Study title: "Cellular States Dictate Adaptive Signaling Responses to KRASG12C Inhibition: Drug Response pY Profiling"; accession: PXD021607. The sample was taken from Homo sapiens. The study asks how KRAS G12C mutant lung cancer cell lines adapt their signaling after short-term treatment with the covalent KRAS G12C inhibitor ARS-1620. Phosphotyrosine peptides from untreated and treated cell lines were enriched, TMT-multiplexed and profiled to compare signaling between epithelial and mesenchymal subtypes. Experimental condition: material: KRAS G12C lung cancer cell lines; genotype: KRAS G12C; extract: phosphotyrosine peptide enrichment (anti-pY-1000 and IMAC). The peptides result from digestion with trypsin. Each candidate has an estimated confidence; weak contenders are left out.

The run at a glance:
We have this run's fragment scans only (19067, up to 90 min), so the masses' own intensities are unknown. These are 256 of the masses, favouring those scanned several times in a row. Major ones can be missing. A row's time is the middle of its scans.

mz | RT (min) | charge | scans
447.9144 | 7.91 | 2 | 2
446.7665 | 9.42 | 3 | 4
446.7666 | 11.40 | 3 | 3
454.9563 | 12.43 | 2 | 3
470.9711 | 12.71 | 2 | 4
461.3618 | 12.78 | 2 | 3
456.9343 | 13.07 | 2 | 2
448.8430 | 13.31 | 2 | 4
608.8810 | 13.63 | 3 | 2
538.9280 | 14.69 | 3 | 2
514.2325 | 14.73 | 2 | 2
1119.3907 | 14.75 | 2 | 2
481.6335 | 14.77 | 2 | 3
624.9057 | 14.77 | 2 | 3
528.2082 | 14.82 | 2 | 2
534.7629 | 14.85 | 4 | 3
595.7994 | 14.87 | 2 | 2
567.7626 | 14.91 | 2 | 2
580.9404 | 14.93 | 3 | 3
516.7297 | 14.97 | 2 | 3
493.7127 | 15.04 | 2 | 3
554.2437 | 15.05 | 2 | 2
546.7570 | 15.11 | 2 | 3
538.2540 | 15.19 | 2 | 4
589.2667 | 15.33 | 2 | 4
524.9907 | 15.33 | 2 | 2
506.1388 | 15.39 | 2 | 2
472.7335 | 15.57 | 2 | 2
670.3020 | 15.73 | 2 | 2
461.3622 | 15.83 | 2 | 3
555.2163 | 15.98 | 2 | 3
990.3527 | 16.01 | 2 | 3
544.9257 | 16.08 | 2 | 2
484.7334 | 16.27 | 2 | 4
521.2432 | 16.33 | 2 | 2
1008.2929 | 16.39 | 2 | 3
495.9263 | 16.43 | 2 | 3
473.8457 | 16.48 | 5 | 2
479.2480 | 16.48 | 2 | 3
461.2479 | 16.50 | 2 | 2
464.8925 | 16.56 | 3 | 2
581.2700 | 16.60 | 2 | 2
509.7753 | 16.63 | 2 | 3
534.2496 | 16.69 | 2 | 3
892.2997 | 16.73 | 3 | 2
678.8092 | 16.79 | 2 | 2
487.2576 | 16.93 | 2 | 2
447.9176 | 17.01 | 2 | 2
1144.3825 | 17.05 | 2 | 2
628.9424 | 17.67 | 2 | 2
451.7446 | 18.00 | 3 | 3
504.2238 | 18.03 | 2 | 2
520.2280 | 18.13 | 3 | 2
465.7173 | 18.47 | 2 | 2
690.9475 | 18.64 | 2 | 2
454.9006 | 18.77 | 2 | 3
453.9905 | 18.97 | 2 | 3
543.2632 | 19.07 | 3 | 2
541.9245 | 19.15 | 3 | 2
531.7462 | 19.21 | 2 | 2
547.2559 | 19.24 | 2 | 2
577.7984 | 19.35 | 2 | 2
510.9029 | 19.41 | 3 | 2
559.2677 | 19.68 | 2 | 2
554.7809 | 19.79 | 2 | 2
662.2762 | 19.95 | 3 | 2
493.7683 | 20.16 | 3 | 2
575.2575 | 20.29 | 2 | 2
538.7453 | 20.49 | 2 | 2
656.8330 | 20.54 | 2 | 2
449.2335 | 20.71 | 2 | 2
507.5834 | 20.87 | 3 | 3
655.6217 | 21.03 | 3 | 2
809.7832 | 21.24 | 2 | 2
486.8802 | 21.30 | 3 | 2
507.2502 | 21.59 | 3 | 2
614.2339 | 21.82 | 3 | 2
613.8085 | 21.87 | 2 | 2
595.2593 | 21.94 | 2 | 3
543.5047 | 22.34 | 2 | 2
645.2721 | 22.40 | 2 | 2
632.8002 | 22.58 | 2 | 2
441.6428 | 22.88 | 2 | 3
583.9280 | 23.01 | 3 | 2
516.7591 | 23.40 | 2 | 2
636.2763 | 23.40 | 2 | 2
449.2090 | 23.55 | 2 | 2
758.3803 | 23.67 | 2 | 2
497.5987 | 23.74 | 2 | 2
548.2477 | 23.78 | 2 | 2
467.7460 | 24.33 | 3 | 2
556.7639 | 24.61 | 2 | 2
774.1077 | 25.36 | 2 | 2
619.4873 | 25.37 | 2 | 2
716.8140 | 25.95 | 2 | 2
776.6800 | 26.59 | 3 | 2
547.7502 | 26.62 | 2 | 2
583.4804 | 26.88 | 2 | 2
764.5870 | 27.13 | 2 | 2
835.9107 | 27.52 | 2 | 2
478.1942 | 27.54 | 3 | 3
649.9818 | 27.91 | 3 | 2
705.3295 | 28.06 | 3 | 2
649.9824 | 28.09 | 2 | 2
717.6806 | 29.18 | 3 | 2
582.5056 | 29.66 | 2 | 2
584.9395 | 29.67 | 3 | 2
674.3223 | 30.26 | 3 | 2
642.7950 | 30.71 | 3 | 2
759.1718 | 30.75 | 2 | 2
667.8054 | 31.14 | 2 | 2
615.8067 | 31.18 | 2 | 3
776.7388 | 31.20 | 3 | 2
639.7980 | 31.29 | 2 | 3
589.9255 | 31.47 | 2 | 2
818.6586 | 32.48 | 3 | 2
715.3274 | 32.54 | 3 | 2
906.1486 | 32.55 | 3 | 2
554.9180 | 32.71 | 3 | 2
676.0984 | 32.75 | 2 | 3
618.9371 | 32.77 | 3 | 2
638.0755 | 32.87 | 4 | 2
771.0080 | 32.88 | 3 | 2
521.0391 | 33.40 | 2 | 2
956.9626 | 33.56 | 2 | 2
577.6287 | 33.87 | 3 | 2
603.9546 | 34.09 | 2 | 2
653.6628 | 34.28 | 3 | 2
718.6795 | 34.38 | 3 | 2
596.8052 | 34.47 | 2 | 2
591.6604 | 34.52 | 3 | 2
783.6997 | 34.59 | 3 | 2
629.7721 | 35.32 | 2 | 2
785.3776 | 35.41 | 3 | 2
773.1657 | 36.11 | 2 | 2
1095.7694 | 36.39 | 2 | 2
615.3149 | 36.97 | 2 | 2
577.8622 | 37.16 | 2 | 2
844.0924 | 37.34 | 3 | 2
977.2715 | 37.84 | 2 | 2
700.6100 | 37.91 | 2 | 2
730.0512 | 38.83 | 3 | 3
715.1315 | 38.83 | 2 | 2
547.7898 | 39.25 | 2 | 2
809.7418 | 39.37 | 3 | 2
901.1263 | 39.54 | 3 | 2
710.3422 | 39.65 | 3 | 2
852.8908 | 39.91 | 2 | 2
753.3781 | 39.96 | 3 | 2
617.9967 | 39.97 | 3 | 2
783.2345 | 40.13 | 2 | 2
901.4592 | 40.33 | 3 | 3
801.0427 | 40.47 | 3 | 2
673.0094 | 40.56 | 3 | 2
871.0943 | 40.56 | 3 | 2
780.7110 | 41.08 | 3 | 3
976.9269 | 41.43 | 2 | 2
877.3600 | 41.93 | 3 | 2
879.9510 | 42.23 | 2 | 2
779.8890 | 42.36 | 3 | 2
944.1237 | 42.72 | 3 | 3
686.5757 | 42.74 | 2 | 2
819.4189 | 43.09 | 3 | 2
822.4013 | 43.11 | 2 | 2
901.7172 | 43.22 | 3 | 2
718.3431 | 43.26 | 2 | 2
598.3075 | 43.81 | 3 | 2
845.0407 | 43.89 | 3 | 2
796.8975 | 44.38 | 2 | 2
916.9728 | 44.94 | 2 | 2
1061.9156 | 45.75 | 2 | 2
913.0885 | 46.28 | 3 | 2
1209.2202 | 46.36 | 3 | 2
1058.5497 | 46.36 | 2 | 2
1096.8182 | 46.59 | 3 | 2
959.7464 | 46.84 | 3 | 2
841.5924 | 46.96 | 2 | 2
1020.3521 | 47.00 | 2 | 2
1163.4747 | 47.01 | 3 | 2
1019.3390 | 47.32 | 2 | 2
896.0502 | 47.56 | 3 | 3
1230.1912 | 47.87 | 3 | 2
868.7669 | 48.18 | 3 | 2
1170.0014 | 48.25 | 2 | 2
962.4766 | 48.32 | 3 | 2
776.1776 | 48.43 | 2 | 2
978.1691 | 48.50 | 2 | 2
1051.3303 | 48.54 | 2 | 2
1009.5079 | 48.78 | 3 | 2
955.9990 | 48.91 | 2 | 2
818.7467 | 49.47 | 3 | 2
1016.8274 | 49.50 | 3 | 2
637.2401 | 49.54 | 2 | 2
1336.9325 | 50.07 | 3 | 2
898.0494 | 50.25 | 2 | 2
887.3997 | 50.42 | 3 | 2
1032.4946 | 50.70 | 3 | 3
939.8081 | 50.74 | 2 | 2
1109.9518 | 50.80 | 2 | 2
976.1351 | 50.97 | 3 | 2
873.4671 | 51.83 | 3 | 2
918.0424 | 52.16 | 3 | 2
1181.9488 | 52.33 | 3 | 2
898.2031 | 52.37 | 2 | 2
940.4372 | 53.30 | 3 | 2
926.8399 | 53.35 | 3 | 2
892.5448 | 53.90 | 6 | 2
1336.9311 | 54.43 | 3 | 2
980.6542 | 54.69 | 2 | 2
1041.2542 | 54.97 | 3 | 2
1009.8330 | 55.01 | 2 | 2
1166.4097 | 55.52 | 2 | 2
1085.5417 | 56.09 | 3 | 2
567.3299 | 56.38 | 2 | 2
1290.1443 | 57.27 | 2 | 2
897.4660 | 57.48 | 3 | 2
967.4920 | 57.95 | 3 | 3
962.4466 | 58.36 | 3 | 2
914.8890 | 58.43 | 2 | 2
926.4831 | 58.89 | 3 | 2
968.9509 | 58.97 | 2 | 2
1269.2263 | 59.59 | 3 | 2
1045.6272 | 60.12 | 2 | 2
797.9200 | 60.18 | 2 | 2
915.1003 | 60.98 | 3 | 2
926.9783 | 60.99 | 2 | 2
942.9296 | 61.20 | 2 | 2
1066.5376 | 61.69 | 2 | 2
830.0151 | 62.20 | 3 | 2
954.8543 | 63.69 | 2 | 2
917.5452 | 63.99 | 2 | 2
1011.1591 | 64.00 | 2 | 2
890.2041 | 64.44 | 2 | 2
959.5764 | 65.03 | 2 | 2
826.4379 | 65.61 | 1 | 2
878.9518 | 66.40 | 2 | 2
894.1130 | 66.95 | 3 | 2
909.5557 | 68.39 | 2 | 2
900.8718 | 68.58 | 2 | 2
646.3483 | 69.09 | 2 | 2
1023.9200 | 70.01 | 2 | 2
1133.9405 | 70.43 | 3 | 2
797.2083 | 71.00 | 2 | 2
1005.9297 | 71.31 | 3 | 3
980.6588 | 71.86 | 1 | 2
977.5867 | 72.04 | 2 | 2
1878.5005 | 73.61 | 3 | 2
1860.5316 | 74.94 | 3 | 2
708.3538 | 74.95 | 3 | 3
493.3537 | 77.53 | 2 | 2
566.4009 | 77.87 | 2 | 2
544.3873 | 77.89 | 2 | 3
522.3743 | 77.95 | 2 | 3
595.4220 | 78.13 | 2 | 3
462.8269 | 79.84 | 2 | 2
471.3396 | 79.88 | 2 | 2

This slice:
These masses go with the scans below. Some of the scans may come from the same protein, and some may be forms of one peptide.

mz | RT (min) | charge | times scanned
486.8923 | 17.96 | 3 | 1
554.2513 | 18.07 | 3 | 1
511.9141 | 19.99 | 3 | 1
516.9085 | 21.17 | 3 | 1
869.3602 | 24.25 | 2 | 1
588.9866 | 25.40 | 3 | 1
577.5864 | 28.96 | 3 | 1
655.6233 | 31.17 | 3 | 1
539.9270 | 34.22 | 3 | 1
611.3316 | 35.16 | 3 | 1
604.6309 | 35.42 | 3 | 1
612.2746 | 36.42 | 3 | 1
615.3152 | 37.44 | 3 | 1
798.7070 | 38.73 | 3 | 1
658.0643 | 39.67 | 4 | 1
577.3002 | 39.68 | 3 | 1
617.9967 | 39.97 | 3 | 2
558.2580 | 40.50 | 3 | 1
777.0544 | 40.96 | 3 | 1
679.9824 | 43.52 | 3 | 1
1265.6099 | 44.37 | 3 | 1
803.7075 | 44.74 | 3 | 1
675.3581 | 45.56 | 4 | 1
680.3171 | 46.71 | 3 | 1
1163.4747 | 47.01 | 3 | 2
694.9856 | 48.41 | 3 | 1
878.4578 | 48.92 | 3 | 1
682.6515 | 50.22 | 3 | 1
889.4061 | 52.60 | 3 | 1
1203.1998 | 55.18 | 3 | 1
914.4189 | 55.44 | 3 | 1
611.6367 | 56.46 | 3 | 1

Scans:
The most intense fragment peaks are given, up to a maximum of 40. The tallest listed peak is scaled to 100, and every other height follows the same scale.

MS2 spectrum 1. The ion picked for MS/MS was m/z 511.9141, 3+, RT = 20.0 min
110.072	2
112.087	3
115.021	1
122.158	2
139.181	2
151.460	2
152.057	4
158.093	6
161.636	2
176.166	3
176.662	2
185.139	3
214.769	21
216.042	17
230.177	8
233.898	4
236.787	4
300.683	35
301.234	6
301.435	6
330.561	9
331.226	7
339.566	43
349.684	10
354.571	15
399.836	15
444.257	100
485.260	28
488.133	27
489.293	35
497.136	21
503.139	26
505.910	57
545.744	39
Explained peaks:
y4: 444.26
y5++: 300.68
b3: 489.29
b7++: 545.74
y1-NH3: 158.09
y6-NH3++: 349.68
prec-H2O+++: 505.91
immonium R-NH3: 112.09
immonium Y(ph): 216.04
Peptide call: (tmt)-TTGY(ph)SDRPTAR (tentative, 60%); or (tmt)-TTGYS(ph)DRPTAR (doubtful, 10%)
These differ only in where the modification sits.
From: ADP-ribosylation factor GTPase-activating protein 3 (ARFGAP3, Q9NP61), if the peptide is right

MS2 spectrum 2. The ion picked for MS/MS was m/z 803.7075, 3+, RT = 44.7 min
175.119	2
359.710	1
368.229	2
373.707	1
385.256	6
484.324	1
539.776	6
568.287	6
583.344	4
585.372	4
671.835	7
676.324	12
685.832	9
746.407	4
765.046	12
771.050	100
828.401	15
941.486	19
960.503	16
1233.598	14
Explained peaks:
y1: 175.12
y3: 385.26
y4: 484.32
y5: 585.37
y6: 828.40
y7: 941.49
y8++: 539.78
y9++: 568.29
y11++: 676.32
y3-NH3: 368.23
b4-H3PO4: 583.34
b5-H3PO4: 746.41
b5-H3PO4++: 373.71
b7-H3PO4: 960.50
b10-H3PO4: 1233.60
b11-H3PO4++: 685.83
prec-H3PO4+++: 771.05
Peptide call: (ac)-S(ph)GGK(tmt)YVDSEGHLY(ph)TVPIR (confident, 99%)
From: Caveolin-1 (CAV1, Q03135)

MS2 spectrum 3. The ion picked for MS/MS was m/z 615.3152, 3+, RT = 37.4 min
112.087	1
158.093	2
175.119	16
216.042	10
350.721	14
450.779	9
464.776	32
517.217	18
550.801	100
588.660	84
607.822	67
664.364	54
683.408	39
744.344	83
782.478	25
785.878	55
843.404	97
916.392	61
Explained peaks:
y1: 175.12
y3: 517.22
y5: 744.34
y7: 916.39
b4++: 350.72
b6++: 464.78
b8++: 550.80
b9++: 607.82
b10++: 664.36
b11++: 785.88
y1-NH3: 158.09
b4-NH3: 683.41
b5-NH3: 782.48
immonium R-NH3: 112.09
immonium Y(ph): 216.04
Peptide call: (tmt)-NSLRVEGDNIY(ph)VR (confident, 99%)
From: Band 4.1-like protein 2 (EPB41L2, O43491)

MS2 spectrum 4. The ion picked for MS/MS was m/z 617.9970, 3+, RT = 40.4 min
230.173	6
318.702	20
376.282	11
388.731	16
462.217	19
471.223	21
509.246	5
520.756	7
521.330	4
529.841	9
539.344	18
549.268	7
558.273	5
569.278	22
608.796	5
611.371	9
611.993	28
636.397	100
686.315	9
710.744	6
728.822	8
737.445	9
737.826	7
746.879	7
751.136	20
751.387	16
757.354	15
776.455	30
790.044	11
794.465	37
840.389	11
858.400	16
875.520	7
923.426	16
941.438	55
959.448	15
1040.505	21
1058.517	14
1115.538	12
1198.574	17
Explained peaks:
y1: 376.28
y2: 539.34
y3: 636.40
y3++: 318.70
y4: 737.45
y5: 794.47
b3: 686.32
b4: 757.35
b5: 858.40
b6: 959.45
b7: 1058.52
b8: 1115.54
y2-H2O: 521.33
y5-H2O: 776.46
y5-H2O++: 388.73
y6-H2O: 875.52
b5-H2O: 840.39
b6-H2O: 941.44
b7-H2O: 1040.51
b9-H2O: 1198.57
prec-H2O+++: 611.99
whole tag: 230.17
Peptide call: (tmt)-NVY(ph)ATTVGTPYK(tmt) (confident, 99%)
From: Golgin subfamily A member 4 (GOLGA4, Q13439)

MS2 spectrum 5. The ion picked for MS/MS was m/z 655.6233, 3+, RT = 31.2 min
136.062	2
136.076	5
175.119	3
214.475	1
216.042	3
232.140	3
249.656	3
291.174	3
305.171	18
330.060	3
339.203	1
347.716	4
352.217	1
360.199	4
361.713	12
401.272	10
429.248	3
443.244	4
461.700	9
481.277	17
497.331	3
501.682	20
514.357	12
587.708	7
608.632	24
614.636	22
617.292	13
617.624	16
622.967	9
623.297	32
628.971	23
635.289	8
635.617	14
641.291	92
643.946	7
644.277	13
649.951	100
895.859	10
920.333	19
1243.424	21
Explained peaks:
y1: 175.12
y6: 920.33
y8: 1243.42
b2: 481.28
b3++: 305.17
b4++: 361.71
b5++: 443.24
b11++: 895.86
prec-H3PO4+++: 622.97
prec-NH3+++: 649.95
immonium Y: 136.08
immonium Y(ph): 216.04
Peptide call: (tmt)-NHQLYC(cam)NDC(cam)Y(ph)LR (fairly confident, 90%)
From: LIM domain only protein 7 (LMO7, Q8WWI1)

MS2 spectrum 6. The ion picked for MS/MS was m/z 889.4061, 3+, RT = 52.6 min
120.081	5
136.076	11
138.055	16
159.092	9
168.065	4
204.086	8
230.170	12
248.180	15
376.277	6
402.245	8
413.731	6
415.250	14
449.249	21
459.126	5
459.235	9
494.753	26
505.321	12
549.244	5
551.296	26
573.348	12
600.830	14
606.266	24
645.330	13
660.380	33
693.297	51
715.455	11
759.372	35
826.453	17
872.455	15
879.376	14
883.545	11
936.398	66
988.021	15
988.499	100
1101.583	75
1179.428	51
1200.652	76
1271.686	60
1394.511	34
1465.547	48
Explained peaks:
y4: 549.24
y5: 606.27
y6: 693.30
y7: 879.38
y8: 936.40
y9: 1179.43
y11: 1394.51
y12: 1465.55
b3: 573.35
b4: 660.38
b7: 988.50
b8: 1101.58
b9: 1200.65
b10: 1271.69
internal-SQY(ph): 459.13
immonium Y: 136.08
immonium W: 159.09
whole tag: 230.17
Peptide call: (tmt)-LTESPC(cam)ALVASQY(ph)GWSGNMER as its M+1 isotope (confident, 99%)
From: Endoplasmin (HSP90B1, P14625)

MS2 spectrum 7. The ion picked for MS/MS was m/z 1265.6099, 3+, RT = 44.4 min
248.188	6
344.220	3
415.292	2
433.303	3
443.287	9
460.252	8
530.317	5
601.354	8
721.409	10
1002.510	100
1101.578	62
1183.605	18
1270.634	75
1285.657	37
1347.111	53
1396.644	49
Explained peaks:
y2: 433.30
y5: 721.41
y9: 1183.61
y10: 1270.63
b1: 344.22
b2: 443.29
b3: 530.32
b4: 601.35
b8: 1002.51
b9: 1101.58
b11: 1285.66
a2: 415.29
Peptide call: (tmt)-NVSAGTQDVPSPPSDY(ph)VERVDSPMAYSSNGK(tmt) as its M+2 isotope (tentative, 50%); or (tmt)-NVSAGTQDVPS(ph)PPSDYVERVDSPMAYSSNGK(tmt) as its M+2 isotope (doubtful, 15%); or (tmt)-NVSAGTQDVPSPPS(ph)DYVERVDSPMAYSSNGK(tmt) as its M+2 isotope (doubtful, 10%); or (tmt)-NVSAGTQDVPSPPSDYVERVDS(ph)PMAYSSNGK(tmt) as its M+2 isotope (doubtful, 10%)
These differ only in where the modification sits.
From: Occludin (OCLN, Q16625)

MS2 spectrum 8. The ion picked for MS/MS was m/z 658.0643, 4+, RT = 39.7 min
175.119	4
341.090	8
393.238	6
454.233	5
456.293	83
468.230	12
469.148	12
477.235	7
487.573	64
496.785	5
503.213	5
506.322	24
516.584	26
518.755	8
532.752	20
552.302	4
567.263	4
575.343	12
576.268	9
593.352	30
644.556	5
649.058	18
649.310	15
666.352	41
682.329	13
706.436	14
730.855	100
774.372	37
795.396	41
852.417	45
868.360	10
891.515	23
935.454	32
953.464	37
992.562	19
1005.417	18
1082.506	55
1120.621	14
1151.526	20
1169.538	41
Explained peaks:
y1: 175.12
y4: 456.29
y5: 593.35
y6: 706.44
y8: 891.52
y9: 992.56
y9++: 496.79
y10: 1120.62
y11++: 682.33
y12++: 730.86
y12+++: 487.57
y13++: 774.37
y13+++: 516.58
b2: 506.32
b3: 666.35
b4: 795.40
b5: 852.42
b6: 953.46
b7: 1082.51
b8: 1169.54
y10-NH3++: 552.30
b6-H2O: 935.45
b8-H2O: 1151.53
internal-PY(ph): 341.09
internal-PY(ph)Q: 469.15
Peptide call: (tmt)-YLC(cam)EGTESPY(ph)QTGQLHPAIR (confident, 99%)
From: Receptor-type tyrosine-protein phosphatase kappa (PTPRK, Q15262)

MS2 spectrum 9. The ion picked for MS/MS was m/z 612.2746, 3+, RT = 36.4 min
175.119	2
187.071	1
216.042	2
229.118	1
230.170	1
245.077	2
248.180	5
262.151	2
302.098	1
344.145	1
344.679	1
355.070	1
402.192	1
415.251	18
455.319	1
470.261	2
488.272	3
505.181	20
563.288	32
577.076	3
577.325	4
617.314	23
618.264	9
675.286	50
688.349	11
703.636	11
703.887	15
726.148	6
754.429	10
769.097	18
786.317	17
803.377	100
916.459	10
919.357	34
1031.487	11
Explained peaks:
y1: 175.12
y2: 262.15
y3: 505.18
y4: 618.26
y5: 675.29
y7: 919.36
b3: 488.27
b4: 617.31
b5: 688.35
b6: 803.38
b7: 916.46
b8: 1031.49
y6-H2O: 786.32
b3-H2O: 470.26
internal-AD: 187.07
internal-DI: 229.12
internal-DE: 245.08
internal-DEG: 302.10
internal-DID: 344.15
immonium Y(ph): 216.04
whole tag: 230.17
Peptide call: (tmt)-NGSEADIDEGLY(ph)SR (confident, 99%)
From: Ubiquitin-like modifier-activating enzyme 1 (UBA1, P22314)

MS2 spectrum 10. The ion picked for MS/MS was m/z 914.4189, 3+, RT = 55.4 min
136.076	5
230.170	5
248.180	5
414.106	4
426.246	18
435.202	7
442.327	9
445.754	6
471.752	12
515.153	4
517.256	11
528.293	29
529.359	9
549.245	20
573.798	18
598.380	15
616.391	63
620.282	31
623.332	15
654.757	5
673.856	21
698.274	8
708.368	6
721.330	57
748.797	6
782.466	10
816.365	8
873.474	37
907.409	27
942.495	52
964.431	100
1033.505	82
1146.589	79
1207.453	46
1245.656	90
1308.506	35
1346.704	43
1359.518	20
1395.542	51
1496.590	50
Explained peaks:
y3: 435.20
y4: 549.25
y5: 620.28
y6: 721.33
y7: 907.41
y8: 964.43
y9: 1207.45
y10: 1308.51
y10++: 654.76
y11: 1395.54
y11++: 698.27
y12: 1496.59
y12++: 748.80
b2: 442.33
b3: 529.36
b4: 616.39
b6: 873.47
b7: 1033.51
b8: 1146.59
b9: 1245.66
b10: 1346.70
b4-H2O: 598.38
immonium Y: 136.08
whole tag: 230.17
Peptide call: (tmt)-LVSSPC(cam)C(cam)IVTSTY(ph)GWTANMER (confident, 99%)
From: Heat shock protein HSP 90-beta (HSP90AB1, P08238)

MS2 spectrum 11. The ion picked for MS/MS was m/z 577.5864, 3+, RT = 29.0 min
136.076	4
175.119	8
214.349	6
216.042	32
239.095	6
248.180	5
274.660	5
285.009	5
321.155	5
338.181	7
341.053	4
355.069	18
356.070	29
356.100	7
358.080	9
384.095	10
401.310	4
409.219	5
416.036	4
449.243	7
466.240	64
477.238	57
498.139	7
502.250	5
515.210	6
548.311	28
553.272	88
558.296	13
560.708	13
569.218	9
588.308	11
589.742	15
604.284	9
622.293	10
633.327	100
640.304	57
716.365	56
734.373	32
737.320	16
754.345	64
Explained peaks:
y1: 175.12
y2: 338.18
y3: 409.22
y4: 466.24
y5: 553.27
y6: 640.30
y7: 754.35
b2: 477.24
b4: 633.33
b5: 734.37
y2-NH3: 321.16
y6-H2O: 622.29
y7-NH3: 737.32
y10-H2O++: 569.22
b3-H2O: 558.30
b5-H2O: 716.37
a2: 449.24
a3: 548.31
internal-Y(ph)N: 358.08
immonium Y: 136.08
immonium Y(ph): 216.04
Peptide call: (tmt)-C(cam)SVGTY(ph)NSSGAYR (confident, 98%)
From: Unconventional myosin-X (MYO10, Q9HD67)

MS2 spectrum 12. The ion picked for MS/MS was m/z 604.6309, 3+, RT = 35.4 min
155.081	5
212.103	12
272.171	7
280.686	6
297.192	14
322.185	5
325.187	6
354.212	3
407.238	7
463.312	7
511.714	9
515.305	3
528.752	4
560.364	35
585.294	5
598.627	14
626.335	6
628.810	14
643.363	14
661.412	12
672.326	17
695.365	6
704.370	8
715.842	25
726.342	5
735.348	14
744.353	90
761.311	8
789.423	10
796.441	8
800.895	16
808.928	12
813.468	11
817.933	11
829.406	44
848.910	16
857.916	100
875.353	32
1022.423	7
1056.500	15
Explained peaks:
y2: 463.31
y3: 560.36
y3++: 280.69
y4: 661.41
b5: 761.31
b6: 875.35
b7: 1022.42
y3-NH3++: 272.17
prec-H2O+++: 598.63
Peptide call: (tmt)-Y(ph)SSGGNFETPSK(tmt) (fairly confident, 90%)
From: Occludin (OCLN, Q16625)

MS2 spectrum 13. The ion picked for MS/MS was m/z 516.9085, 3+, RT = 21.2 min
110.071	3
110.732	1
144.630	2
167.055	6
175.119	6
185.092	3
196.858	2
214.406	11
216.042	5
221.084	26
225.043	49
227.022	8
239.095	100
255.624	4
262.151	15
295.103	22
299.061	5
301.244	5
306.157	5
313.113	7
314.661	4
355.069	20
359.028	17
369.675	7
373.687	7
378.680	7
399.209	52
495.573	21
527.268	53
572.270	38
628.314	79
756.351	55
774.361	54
Explained peaks:
y1: 175.12
y2: 262.15
y3: 399.21
y4: 527.27
y5: 628.31
y5++: 314.66
b2: 572.27
b4: 774.36
y4-NH3++: 255.62
b4-H2O: 756.35
a1: 301.24
prec-CH4SO+++: 495.57
immonium H: 110.07
immonium Y(ph): 216.04
Peptide call: (tmt)-VY(ph)TTM(ox)TQHSR (confident, 99%)
From: Protein AHNAK2 (AHNAK2, Q8IVF2)

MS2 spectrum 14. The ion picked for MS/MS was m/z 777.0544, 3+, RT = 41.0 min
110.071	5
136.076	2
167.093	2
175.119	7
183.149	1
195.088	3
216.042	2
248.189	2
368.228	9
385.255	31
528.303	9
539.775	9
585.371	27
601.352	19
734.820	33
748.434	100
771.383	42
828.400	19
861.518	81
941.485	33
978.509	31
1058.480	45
Relative to scan 2, the neutral mass is about 79.96 Da lighter. The peaks in common include that scan's y1, y3 and y5. Shifted by that mass, divided by the ion's charge: that scan's y6 to 748.43, y7 to 861.52, y9++ to 528.30.
Explained peaks:
y1: 175.12
y3: 385.26
y5: 585.37
y6: 748.43
y7: 861.52
y9++: 528.30
b4: 601.35
b7: 1058.48
b11++: 734.82
y3-NH3: 368.23
prec-NH3+++: 771.38
internal-GH-CO: 167.09
internal-GH: 195.09
immonium H: 110.07
immonium Y: 136.08
immonium Y(ph): 216.04
Peptide call: (ac)-SGGK(tmt)Y(ph)VDSEGHLYTVPIR (tentative, 60%); or (ac)-SGGK(tmt)YVDS(ph)EGHLYTVPIR (doubtful, 25%)
These differ only in where the modification sits.
From: Caveolin-1 (CAV1, Q03135)

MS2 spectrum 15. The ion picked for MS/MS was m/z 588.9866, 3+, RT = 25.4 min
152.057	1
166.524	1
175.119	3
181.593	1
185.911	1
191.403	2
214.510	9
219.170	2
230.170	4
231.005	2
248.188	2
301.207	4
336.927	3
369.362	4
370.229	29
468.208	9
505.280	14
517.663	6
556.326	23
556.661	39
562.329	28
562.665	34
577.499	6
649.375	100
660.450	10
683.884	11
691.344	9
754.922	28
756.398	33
Explained peaks:
y1: 175.12
y8: 756.40
y11++: 649.38
b1: 301.21
b2: 468.21
b5++: 505.28
y12-H3PO4++: 683.88
b2-H3PO4: 370.23
prec-H3PO4+++: 556.33
whole tag: 230.17
prec-H3PO4+++ isotope: 556.66
Peptide call: (tmt)-AS(ph)PSK(tmt)PASAPASR (fairly confident, 90%)
From: Microtubule-associated protein 4 (MAP4, P27816)

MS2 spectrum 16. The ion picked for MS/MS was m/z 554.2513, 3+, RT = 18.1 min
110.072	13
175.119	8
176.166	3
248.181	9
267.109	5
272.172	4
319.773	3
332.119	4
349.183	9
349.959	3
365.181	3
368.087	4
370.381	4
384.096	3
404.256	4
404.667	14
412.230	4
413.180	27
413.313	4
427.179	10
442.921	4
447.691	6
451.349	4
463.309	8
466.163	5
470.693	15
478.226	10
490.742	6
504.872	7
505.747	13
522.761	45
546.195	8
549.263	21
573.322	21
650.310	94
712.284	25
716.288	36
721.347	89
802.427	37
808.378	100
Explained peaks:
y1: 175.12
y3: 349.18
y4: 478.23
y5: 549.26
y6: 650.31
y7: 721.35
y8: 808.38
b3: 716.29
b4++: 427.18
b5++: 470.69
immonium H: 110.07
Peptide call: (tmt)-Y(ph)ENHSATAESSR (fairly confident, 90%)
From: Receptor-type tyrosine-protein phosphatase kappa (PTPRK, Q15262)

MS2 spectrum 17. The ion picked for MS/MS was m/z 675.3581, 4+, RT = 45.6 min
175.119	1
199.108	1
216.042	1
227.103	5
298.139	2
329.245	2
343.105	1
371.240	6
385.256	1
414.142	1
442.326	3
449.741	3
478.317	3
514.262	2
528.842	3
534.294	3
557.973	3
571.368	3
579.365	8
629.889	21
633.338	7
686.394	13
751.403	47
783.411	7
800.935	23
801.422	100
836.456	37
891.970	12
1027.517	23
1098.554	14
Explained peaks:
y1: 175.12
y3: 371.24
y7++: 478.32
y8++: 528.84
y9++: 579.37
y10++: 629.89
y11++: 751.40
y12++: 800.94
y12+++: 534.29
y13++: 836.46
y13+++: 557.97
y15+++: 633.34
b2: 442.33
b3: 571.37
b4: 686.39
b5: 801.42
b7: 1027.52
b8: 1098.55
y14-H2O++: 891.97
b5-H2O: 783.41
internal-PE-CO: 199.11
internal-PE: 227.10
internal-PEA: 298.14
internal-VY(ph): 343.11
internal-AVY(ph): 414.14
immonium Y(ph): 216.04
Peptide call: (tmt)-VIEDDPEAVY(ph)TTTGGK(tmt)IPVR (confident, 99%)
From: Ephrin type-A receptor 7 (EPHA7, Q15375)

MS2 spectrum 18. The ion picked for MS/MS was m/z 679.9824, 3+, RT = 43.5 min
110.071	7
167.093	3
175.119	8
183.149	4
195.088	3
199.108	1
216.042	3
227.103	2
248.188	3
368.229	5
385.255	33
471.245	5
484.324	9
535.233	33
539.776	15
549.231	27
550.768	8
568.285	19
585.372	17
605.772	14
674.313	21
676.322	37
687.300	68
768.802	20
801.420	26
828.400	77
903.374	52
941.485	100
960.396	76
Compared with scan 2, the neutral mass is about 371.18 Da lighter. Shared peaks include scan 2's y3, y4, y5, y6, y7, y8++, y9++ and y11++.
Explained peaks:
y1: 175.12
y3: 385.26
y4: 484.32
y5: 585.37
y6: 828.40
y7: 941.49
y7++: 471.25
y8++: 539.78
y9++: 568.29
y11++: 676.32
b3: 687.30
b5: 903.37
b6: 960.40
b7++: 549.23
b8++: 605.77
y3-NH3: 368.23
b10-H2O++: 768.80
prec-NH3+++: 674.31
internal-GH-CO: 167.09
internal-GH: 195.09
immonium H: 110.07
immonium Y(ph): 216.04
Peptide call: (tmt)-Y(ph)VDSEGHLY(ph)TVPIR (confident, 99%)
From: Caveolin-1 (CAV1, Q03135)

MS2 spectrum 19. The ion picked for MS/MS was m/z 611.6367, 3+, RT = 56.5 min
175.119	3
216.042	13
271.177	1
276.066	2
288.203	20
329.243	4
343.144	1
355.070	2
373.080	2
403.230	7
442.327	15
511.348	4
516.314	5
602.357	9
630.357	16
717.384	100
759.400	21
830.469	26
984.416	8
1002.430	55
Explained peaks:
y1: 175.12
y2: 288.20
y3: 403.23
y4: 516.31
y5: 630.36
y6: 759.40
y7: 1002.43
b2: 442.33
b3: 602.36
b4: 717.38
b5: 830.47
y2-NH3: 271.18
y7-H2O: 984.42
internal-C(cam)D: 276.07
internal-Y(ph)E-H2O: 355.07
internal-Y(ph)E: 373.08
immonium Y(ph): 216.04
Peptide call: (tmt)-VIC(cam)DIY(ph)ENLDLR as its M+1 isotope (confident, 99%)
From: Isoform 3 of Actin-binding LIM protein 3 (ABLIM3, O94929-3) (or a close relative)

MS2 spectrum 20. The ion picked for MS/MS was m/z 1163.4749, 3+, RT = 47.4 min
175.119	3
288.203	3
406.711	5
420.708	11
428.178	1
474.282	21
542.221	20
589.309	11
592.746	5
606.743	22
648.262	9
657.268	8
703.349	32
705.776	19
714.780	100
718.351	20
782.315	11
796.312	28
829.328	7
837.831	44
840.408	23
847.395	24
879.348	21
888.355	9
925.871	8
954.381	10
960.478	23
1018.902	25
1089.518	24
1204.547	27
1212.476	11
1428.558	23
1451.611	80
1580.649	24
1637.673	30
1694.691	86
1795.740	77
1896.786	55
Explained peaks:
y1: 175.12
y2: 288.20
y3: 474.28
y4: 589.31
y5: 718.35
y6: 847.40
y7: 960.48
y8: 1089.52
y9: 1204.55
y11: 1451.61
y12: 1580.65
y13: 1637.67
y14: 1694.69
y15: 1795.74
y16: 1896.79
b4: 703.35
b5: 840.41
b5++: 420.71
b6++: 542.22
b7: 1212.48
b7++: 606.74
b8++: 657.27
b9: 1428.56
b9++: 714.78
b10++: 796.31
b13++: 925.87
b14++: 954.38
b15++: 1018.90
y12-NH3++: 782.32
b8-H2O++: 648.26
b9-H2O++: 705.78
b11-H2O++: 837.83
b12-H2O++: 888.36
Peptide call: (tmt)-TEQDHY(ph)ETDYTTGGESC(cam)DELEEDWIR as its M+1 isotope (confident, 99%)
From: Occludin (OCLN, Q16625)

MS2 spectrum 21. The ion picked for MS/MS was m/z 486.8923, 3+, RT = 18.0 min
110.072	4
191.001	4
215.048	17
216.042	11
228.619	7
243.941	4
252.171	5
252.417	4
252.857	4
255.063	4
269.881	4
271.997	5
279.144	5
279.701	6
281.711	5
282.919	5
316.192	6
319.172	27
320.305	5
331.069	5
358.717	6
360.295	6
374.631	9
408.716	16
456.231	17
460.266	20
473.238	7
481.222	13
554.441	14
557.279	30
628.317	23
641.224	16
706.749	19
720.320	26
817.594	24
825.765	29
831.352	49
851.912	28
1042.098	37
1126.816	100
Explained peaks:
y3: 319.17
y4: 456.23
y4++: 228.62
y5: 557.28
y5++: 279.14
y6: 628.32
b2: 460.27
b4: 831.35
immonium H: 110.07
immonium Y(ph): 216.04
Peptide call: (tmt)-TEY(ph)QATHGSR (confident, 99%)
From: Isoform 2 of Band 4.1-like protein 4B (EPB41L4B, Q9H329-2) (or a close relative)

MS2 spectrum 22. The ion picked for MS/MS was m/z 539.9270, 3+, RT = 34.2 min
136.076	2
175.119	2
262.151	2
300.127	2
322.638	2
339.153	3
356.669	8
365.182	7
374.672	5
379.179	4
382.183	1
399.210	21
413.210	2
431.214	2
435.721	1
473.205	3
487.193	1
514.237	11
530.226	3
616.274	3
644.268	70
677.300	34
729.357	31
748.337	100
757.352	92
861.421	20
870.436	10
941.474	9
Explained peaks:
y1: 175.12
y2: 262.15
y3: 399.21
y4: 514.24
y5: 677.30
y5++: 339.15
y6: 748.34
y6++: 374.67
y7: 861.42
y7++: 431.21
b2: 530.23
b3: 644.27
b4: 757.35
b5: 870.44
b6: 941.47
y3-NH3: 382.18
a3: 616.27
a4: 729.36
internal-AYDH: 487.19
immonium Y: 136.08
Peptide call: (tmt)-Y(ph)GNIIAYDHSR (confident, 99%)
From: Receptor-type tyrosine-protein phosphatase kappa (PTPRK, Q15262) (or a close relative)

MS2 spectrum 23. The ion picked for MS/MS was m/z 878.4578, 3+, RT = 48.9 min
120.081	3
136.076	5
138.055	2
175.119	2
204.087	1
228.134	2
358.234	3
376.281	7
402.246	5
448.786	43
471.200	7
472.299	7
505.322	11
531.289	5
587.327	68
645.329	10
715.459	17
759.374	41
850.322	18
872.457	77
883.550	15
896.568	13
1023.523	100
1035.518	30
Explained peaks:
y1: 376.28
y5: 896.57
y5++: 448.79
y14++: 1023.52
b2: 472.30
b3: 587.33
prec-NH3+++: 872.46
internal-IN: 228.13
immonium Y: 136.08
Peptide call: (tmt)-IEDPVY(ph)GIYYVDHINRK(tmt) as its M+1 isotope (tentative, 40%); or (tmt)-IEDPVYGIY(ph)YVDHINRK(tmt) as its M+1 isotope (doubtful, 20%); or (tmt)-IEDPVYGIYY(ph)VDHINRK(tmt) as its M+1 isotope (doubtful, 15%)
These differ only in where the modification sits.
From: Membrane-associated guanylate kinase, WW and PDZ domain-containing protein 1 (MAGI1, Q96QZ7), if the peptide is right

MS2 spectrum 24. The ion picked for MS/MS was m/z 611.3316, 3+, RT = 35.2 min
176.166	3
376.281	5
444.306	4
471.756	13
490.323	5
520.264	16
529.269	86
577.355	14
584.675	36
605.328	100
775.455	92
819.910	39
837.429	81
Explained peaks:
y1: 376.28
y2: 490.32
y3: 577.36
y5: 775.46
b2: 444.31
b5++: 471.76
b6++: 529.27
b6-H2O++: 520.26
prec-H2O+++: 605.33
Peptide call: (tmt)-TIY(ph)VRDPTSNK(tmt) (confident, 98%)
From: Tyrosine-protein kinase Lyn (LYN, P07948)

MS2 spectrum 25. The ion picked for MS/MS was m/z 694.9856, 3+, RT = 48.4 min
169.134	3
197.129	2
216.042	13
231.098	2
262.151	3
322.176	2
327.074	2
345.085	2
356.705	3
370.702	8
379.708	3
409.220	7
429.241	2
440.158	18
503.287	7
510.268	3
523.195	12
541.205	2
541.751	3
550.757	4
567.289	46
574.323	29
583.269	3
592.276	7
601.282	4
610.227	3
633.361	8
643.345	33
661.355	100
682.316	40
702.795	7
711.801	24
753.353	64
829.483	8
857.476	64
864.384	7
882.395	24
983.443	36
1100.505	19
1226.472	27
Explained peaks:
y2: 262.15
y3: 409.22
y4: 510.27
y5: 567.29
y6: 682.32
y7: 753.35
y8: 882.40
y9: 983.44
y10: 1226.47
y12++: 711.80
b2: 503.29
b3: 574.32
b4: 661.36
b6: 857.48
b7: 1100.51
y8-H2O: 864.38
y12-H2O++: 702.80
b4-H2O: 643.35
a4: 633.36
a6: 829.48
internal-PV-CO: 169.13
internal-PV: 197.13
internal-TE: 231.10
internal-Y(ph)T-H2O: 327.07
internal-Y(ph)T: 345.09
internal-PVY(ph): 440.16
internal-PVY(ph)T: 541.21
immonium Y(ph): 216.04
Peptide call: (tmt)-SWASPVY(ph)TEADGTFSR (confident, 99%)
From: a variant or close relative of LIM domain only protein 7 (LMO7, Q8WWI1)

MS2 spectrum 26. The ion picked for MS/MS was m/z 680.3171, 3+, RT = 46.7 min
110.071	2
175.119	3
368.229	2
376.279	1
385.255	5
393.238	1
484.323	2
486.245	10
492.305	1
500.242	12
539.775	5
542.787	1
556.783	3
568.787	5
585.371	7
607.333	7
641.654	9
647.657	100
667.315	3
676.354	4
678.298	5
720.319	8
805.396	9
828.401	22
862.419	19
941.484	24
Explained peaks:
y1: 175.12
y3: 385.26
y4: 484.32
y5: 585.37
y6: 828.40
y7: 941.48
y8++: 539.78
b2: 492.31
b3: 607.33
y3-NH3: 368.23
y11-H3PO4++: 667.32
b4-H3PO4: 676.35
b5-H3PO4: 805.40
b6-H3PO4: 862.42
b7-H3PO4++: 500.24
b8-H3PO4++: 556.78
b9-H3PO4++: 678.30
immonium H: 110.07
Peptide call: (tmt)-YVDS(ph)EGHLY(ph)TVPIR as its M+1 isotope (confident, 99%)
From: Caveolin-1 (CAV1, Q03135)

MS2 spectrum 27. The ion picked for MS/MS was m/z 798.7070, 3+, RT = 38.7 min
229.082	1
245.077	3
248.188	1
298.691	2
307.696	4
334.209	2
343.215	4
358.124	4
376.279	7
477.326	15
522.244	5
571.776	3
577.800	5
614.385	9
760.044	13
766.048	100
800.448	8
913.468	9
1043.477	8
Explained peaks:
y1: 376.28
y2: 477.33
y3: 614.39
y3++: 307.70
y4++: 343.22
y5: 800.45
y6: 1043.48
y6++: 522.24
y7++: 571.78
b2: 229.08
b3: 358.12
y3-H2O++: 298.69
y4-H2O++: 334.21
y11-H3PO4++: 913.47
b8-H3PO4++: 577.80
prec-H3PO4+++: 766.05
internal-DE: 245.08
Peptide call: (ac)-ADELS(ph)EK(tmt)QVY(ph)DAHTK(tmt) (confident, 99%)
From: Caveolin-1 (CAV1, Q03135)

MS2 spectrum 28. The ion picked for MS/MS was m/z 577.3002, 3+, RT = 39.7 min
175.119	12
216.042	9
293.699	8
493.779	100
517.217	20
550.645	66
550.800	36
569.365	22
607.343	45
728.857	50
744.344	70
Compared with scan 3, this peptide measures about 114.04 Da lighter. Shared peaks include that scan's y1, y3 and y5. Shifted by that mass, divided by the ion's charge: scan 3's b4++ to 293.70 (b3++ here), b8++ to 493.78 (b7++ here), b9++ to 550.80 (b8++ here), b10++ to 607.34 (b9++ here), b11++ to 728.86 (b10++ here).
Explained peaks:
y1: 175.12
y3: 517.22
y5: 744.34
b3++: 293.70
b7++: 493.78
b8++: 550.80
b9++: 607.34
b10++: 728.86
b3-NH3: 569.37
immonium Y(ph): 216.04
Peptide call: (tmt)-SLRVEGDNIY(ph)VR (confident, 99%)
From: Band 4.1-like protein 2 (EPB41L2, O43491)

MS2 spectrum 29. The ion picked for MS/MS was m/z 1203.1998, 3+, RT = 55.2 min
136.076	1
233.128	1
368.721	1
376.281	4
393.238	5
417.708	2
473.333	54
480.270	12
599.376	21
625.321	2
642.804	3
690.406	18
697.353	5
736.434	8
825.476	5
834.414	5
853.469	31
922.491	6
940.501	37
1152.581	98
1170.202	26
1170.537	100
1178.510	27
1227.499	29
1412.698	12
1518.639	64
Explained peaks:
y1: 376.28
y2: 473.33
y4: 697.35
y5: 834.41
y5++: 417.71
y8++: 642.80
y17++: 1227.50
b1: 393.24
b2: 480.27
b4: 690.41
b5: 853.47
b6: 940.50
b8: 1152.58
b10: 1412.70
y4-H3PO4: 599.38
y5-H3PO4: 736.43
y5-H3PO4++: 368.72
y17-H3PO4++: 1178.51
b6-H2O: 922.49
a5: 825.48
immonium Y: 136.08
Peptide call: (tmt)-YSPIYSPDPYYASESEY(ph)WTYHGS(ph)PK(tmt) as its M+2 isotope (tentative, 60%); or (tmt)-YSPIYSPDPYY(ph)ASESEYWTYHGS(ph)PK(tmt) as its M+2 isotope (doubtful, 15%); or (tmt)-YSPIYSPDPYYASES(ph)EYWTYHGS(ph)PK(tmt) as its M+2 isotope (doubtful, 10%); or (tmt)-YSPIYSPDPYYAS(ph)ESEYWTYHGS(ph)PK(tmt) as its M+2 isotope (doubtful, 5%)
These differ only in where the modification sits.
From: Isoform 3 of Actin-binding LIM protein 3 (ABLIM3, O94929-3) (or a close relative)

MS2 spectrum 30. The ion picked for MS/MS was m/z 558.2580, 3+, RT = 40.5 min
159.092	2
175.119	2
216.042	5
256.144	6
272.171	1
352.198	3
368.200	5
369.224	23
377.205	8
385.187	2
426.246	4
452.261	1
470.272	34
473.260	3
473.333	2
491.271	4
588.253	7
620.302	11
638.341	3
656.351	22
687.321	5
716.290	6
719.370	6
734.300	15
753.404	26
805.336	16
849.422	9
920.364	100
Explained peaks:
y1: 175.12
y2: 272.17
y3: 369.22
y4: 470.27
y5: 656.35
y6: 753.40
y6++: 377.21
b3: 491.27
b4: 734.30
b5: 805.34
b6: 920.36
y3-NH3: 352.20
y4-H2O: 452.26
y5-H2O: 638.34
y6-H2O++: 368.20
b3-H2O: 473.26
b4-H2O: 716.29
internal-PWT: 385.19
immonium W: 159.09
immonium Y(ph): 216.04
Peptide call: (tmt)-SSSY(ph)ADPWTPPR (confident, 98%)
From: Isoform 3 of Actin-binding LIM protein 3 (ABLIM3, O94929-3) (or a close relative)

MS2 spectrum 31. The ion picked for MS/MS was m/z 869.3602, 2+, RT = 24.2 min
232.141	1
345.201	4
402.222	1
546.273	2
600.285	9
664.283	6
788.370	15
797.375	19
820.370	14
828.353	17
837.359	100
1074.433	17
Explained peaks:
y2: 232.14
y10: 1074.43
b1: 345.20
b2: 402.22
b4: 664.28
b4-CH4SO: 600.29
prec-H3PO4++: 820.37
prec-CH4SO++: 837.36
Peptide call: (tmt)-DGM(ox)DNQGGY(ph)GSVGR (fairly confident, 85%)
From: Heterogeneous nuclear ribonucleoprotein H3 (HNRNPH3, P31942)

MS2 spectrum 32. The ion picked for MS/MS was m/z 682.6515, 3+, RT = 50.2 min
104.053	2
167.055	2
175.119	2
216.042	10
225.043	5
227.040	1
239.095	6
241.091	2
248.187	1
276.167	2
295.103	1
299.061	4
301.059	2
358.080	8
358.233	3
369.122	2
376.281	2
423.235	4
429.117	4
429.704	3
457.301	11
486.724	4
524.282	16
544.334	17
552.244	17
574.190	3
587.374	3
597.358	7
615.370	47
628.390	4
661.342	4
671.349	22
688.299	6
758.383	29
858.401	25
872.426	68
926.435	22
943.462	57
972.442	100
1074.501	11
Explained peaks:
y1: 175.12
y2: 276.17
y3: 423.24
y4: 524.28
y5: 671.35
y6: 758.38
y7: 872.43
y8: 943.46
y9: 1074.50
b1: 358.23
b2: 457.30
b3: 544.33
b4: 615.37
b5: 858.40
b6: 972.44
y8-NH3: 926.44
b4-H2O: 597.36
a4: 587.37
internal-Y(ph)N: 358.08
internal-AY(ph)N: 429.12
immonium M: 104.05
immonium Y(ph): 216.04
Peptide call: (tmt)-QVSAY(ph)NMANSFTFTR (confident, 99%)
From: Plexin-A3 (PLXNA3, P51805)

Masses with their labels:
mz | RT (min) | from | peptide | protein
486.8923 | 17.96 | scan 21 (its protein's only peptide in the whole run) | (tmt)-TEY(ph)QATHGSR | EPB41L4B (or a close relative) (rests on one peptide)
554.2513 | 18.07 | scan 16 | (tmt)-Y(ph)ENHSATAESSR | PTPRK
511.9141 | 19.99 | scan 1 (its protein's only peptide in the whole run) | (tmt)-TTGY(ph)SDRPTAR (uncertain) | ARFGAP3, if the peptide is right (rests on one peptide)
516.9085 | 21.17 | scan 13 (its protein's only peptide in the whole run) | (tmt)-VY(ph)TTM(ox)TQHSR | AHNAK2 (rests on one peptide)
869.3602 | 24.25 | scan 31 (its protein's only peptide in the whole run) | (tmt)-DGM(ox)DNQGGY(ph)GSVGR | HNRNPH3 (rests on one peptide)
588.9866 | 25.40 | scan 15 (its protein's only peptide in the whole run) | (tmt)-AS(ph)PSK(tmt)PASAPASR | MAP4 (rests on one peptide)
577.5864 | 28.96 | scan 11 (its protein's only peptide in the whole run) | (tmt)-C(cam)SVGTY(ph)NSSGAYR | MYO10 (rests on one peptide)
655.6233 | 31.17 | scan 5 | (tmt)-NHQLYC(cam)NDC(cam)Y(ph)LR | LMO7
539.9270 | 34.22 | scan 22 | (tmt)-Y(ph)GNIIAYDHSR | PTPRK (or a close relative)
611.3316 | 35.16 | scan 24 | (tmt)-TIY(ph)VRDPTSNK(tmt) | LYN
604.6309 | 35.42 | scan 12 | (tmt)-Y(ph)SSGGNFETPSK(tmt) | OCLN
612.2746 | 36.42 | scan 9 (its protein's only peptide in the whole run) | (tmt)-NGSEADIDEGLY(ph)SR | UBA1 (rests on one peptide)
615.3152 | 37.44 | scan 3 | (tmt)-NSLRVEGDNIY(ph)VR | EPB41L2
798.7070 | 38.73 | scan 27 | (ac)-ADELS(ph)EK(tmt)QVY(ph)DAHTK(tmt) | CAV1
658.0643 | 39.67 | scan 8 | (tmt)-YLC(cam)EGTESPY(ph)QTGQLHPAIR | PTPRK
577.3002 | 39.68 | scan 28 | (tmt)-SLRVEGDNIY(ph)VR | EPB41L2
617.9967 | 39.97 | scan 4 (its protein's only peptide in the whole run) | (tmt)-NVY(ph)ATTVGTPYK(tmt) | GOLGA4 (rests on one peptide)
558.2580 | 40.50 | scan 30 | (tmt)-SSSY(ph)ADPWTPPR | ABLIM3 (or a close relative)
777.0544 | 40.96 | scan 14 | (ac)-SGGK(tmt)Y(ph)VDSEGHLYTVPIR (site uncertain) | CAV1
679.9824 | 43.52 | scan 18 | (tmt)-Y(ph)VDSEGHLY(ph)TVPIR | CAV1
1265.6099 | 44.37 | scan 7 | (tmt)-NVSAGTQDVPSPPSDY(ph)VERVDSPMAYSSNGK(tmt) as its M+2 isotope (site uncertain) | OCLN
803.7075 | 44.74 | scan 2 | (ac)-S(ph)GGK(tmt)YVDSEGHLY(ph)TVPIR | CAV1
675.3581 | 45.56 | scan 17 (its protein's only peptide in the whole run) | (tmt)-VIEDDPEAVY(ph)TTTGGK(tmt)IPVR | EPHA7 (rests on one peptide)
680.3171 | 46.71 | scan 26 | (tmt)-YVDS(ph)EGHLY(ph)TVPIR as its M+1 isotope | CAV1
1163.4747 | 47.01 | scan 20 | (tmt)-TEQDHY(ph)ETDYTTGGESC(cam)DELEEDWIR as its M+1 isotope | OCLN
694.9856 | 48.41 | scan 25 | (tmt)-SWASPVY(ph)TEADGTFSR | a variant or close relative of LMO7
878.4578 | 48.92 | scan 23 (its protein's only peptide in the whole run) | (tmt)-IEDPVY(ph)GIYYVDHINRK(tmt) as its M+1 isotope (only a guess) | MAGI1, if the peptide is right (rests on one peptide)
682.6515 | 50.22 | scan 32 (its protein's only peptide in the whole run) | (tmt)-QVSAY(ph)NMANSFTFTR | PLXNA3 (rests on one peptide)
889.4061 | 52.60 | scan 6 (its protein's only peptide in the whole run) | (tmt)-LTESPC(cam)ALVASQY(ph)GWSGNMER as its M+1 isotope | HSP90B1 (rests on one peptide)
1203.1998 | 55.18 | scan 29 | (tmt)-YSPIYSPDPYYASESEY(ph)WTYHGS(ph)PK(tmt) as its M+2 isotope (site uncertain) | ABLIM3 (or a close relative)
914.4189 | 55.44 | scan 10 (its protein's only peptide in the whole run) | (tmt)-LVSSPC(cam)C(cam)IVTSTY(ph)GWTANMER | HSP90AB1 (rests on one peptide)
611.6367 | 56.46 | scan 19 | (tmt)-VIC(cam)DIY(ph)ENLDLR as its M+1 isotope | ABLIM3 (or a close relative)

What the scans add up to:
- Scans 2, 14, 18, 26 and 27: 3 peptides of Caveolin-1 (CAV1, Q03135). These scans cover residues 2-19 and 33-47 of its 178 residues.
- Scans 3 and 28: 2 peptides of Band 4.1-like protein 2 (EPB41L2, O43491). These scans cover residues 613-625 of its 1005 residues.
- Scans 5 and 25: 2 peptides of LIM domain only protein 7 (LMO7, Q8WWI1) or of its close relatives.
- Scans 7, 12 and 20: 3 peptides of Occludin (OCLN, Q16625). These scans cover residues 300-330, 368-379 and 393-418 of its 522 residues.
- Scans 8, 16 and 22: 3 peptides of Receptor-type tyrosine-protein phosphatase kappa (PTPRK, Q15262). These scans cover residues 831-842, 849-868 and 916-926 of its 1439 residues. 1 of the peptides could also come from a close relative.
- Scans 19, 29 and 30: 3 peptides of Isoform 3 of Actin-binding LIM protein 3 (ABLIM3, O94929-3). These scans cover residues 294-305, 376-400 and 440-451 of its 588 residues. Each could also come from a close relative.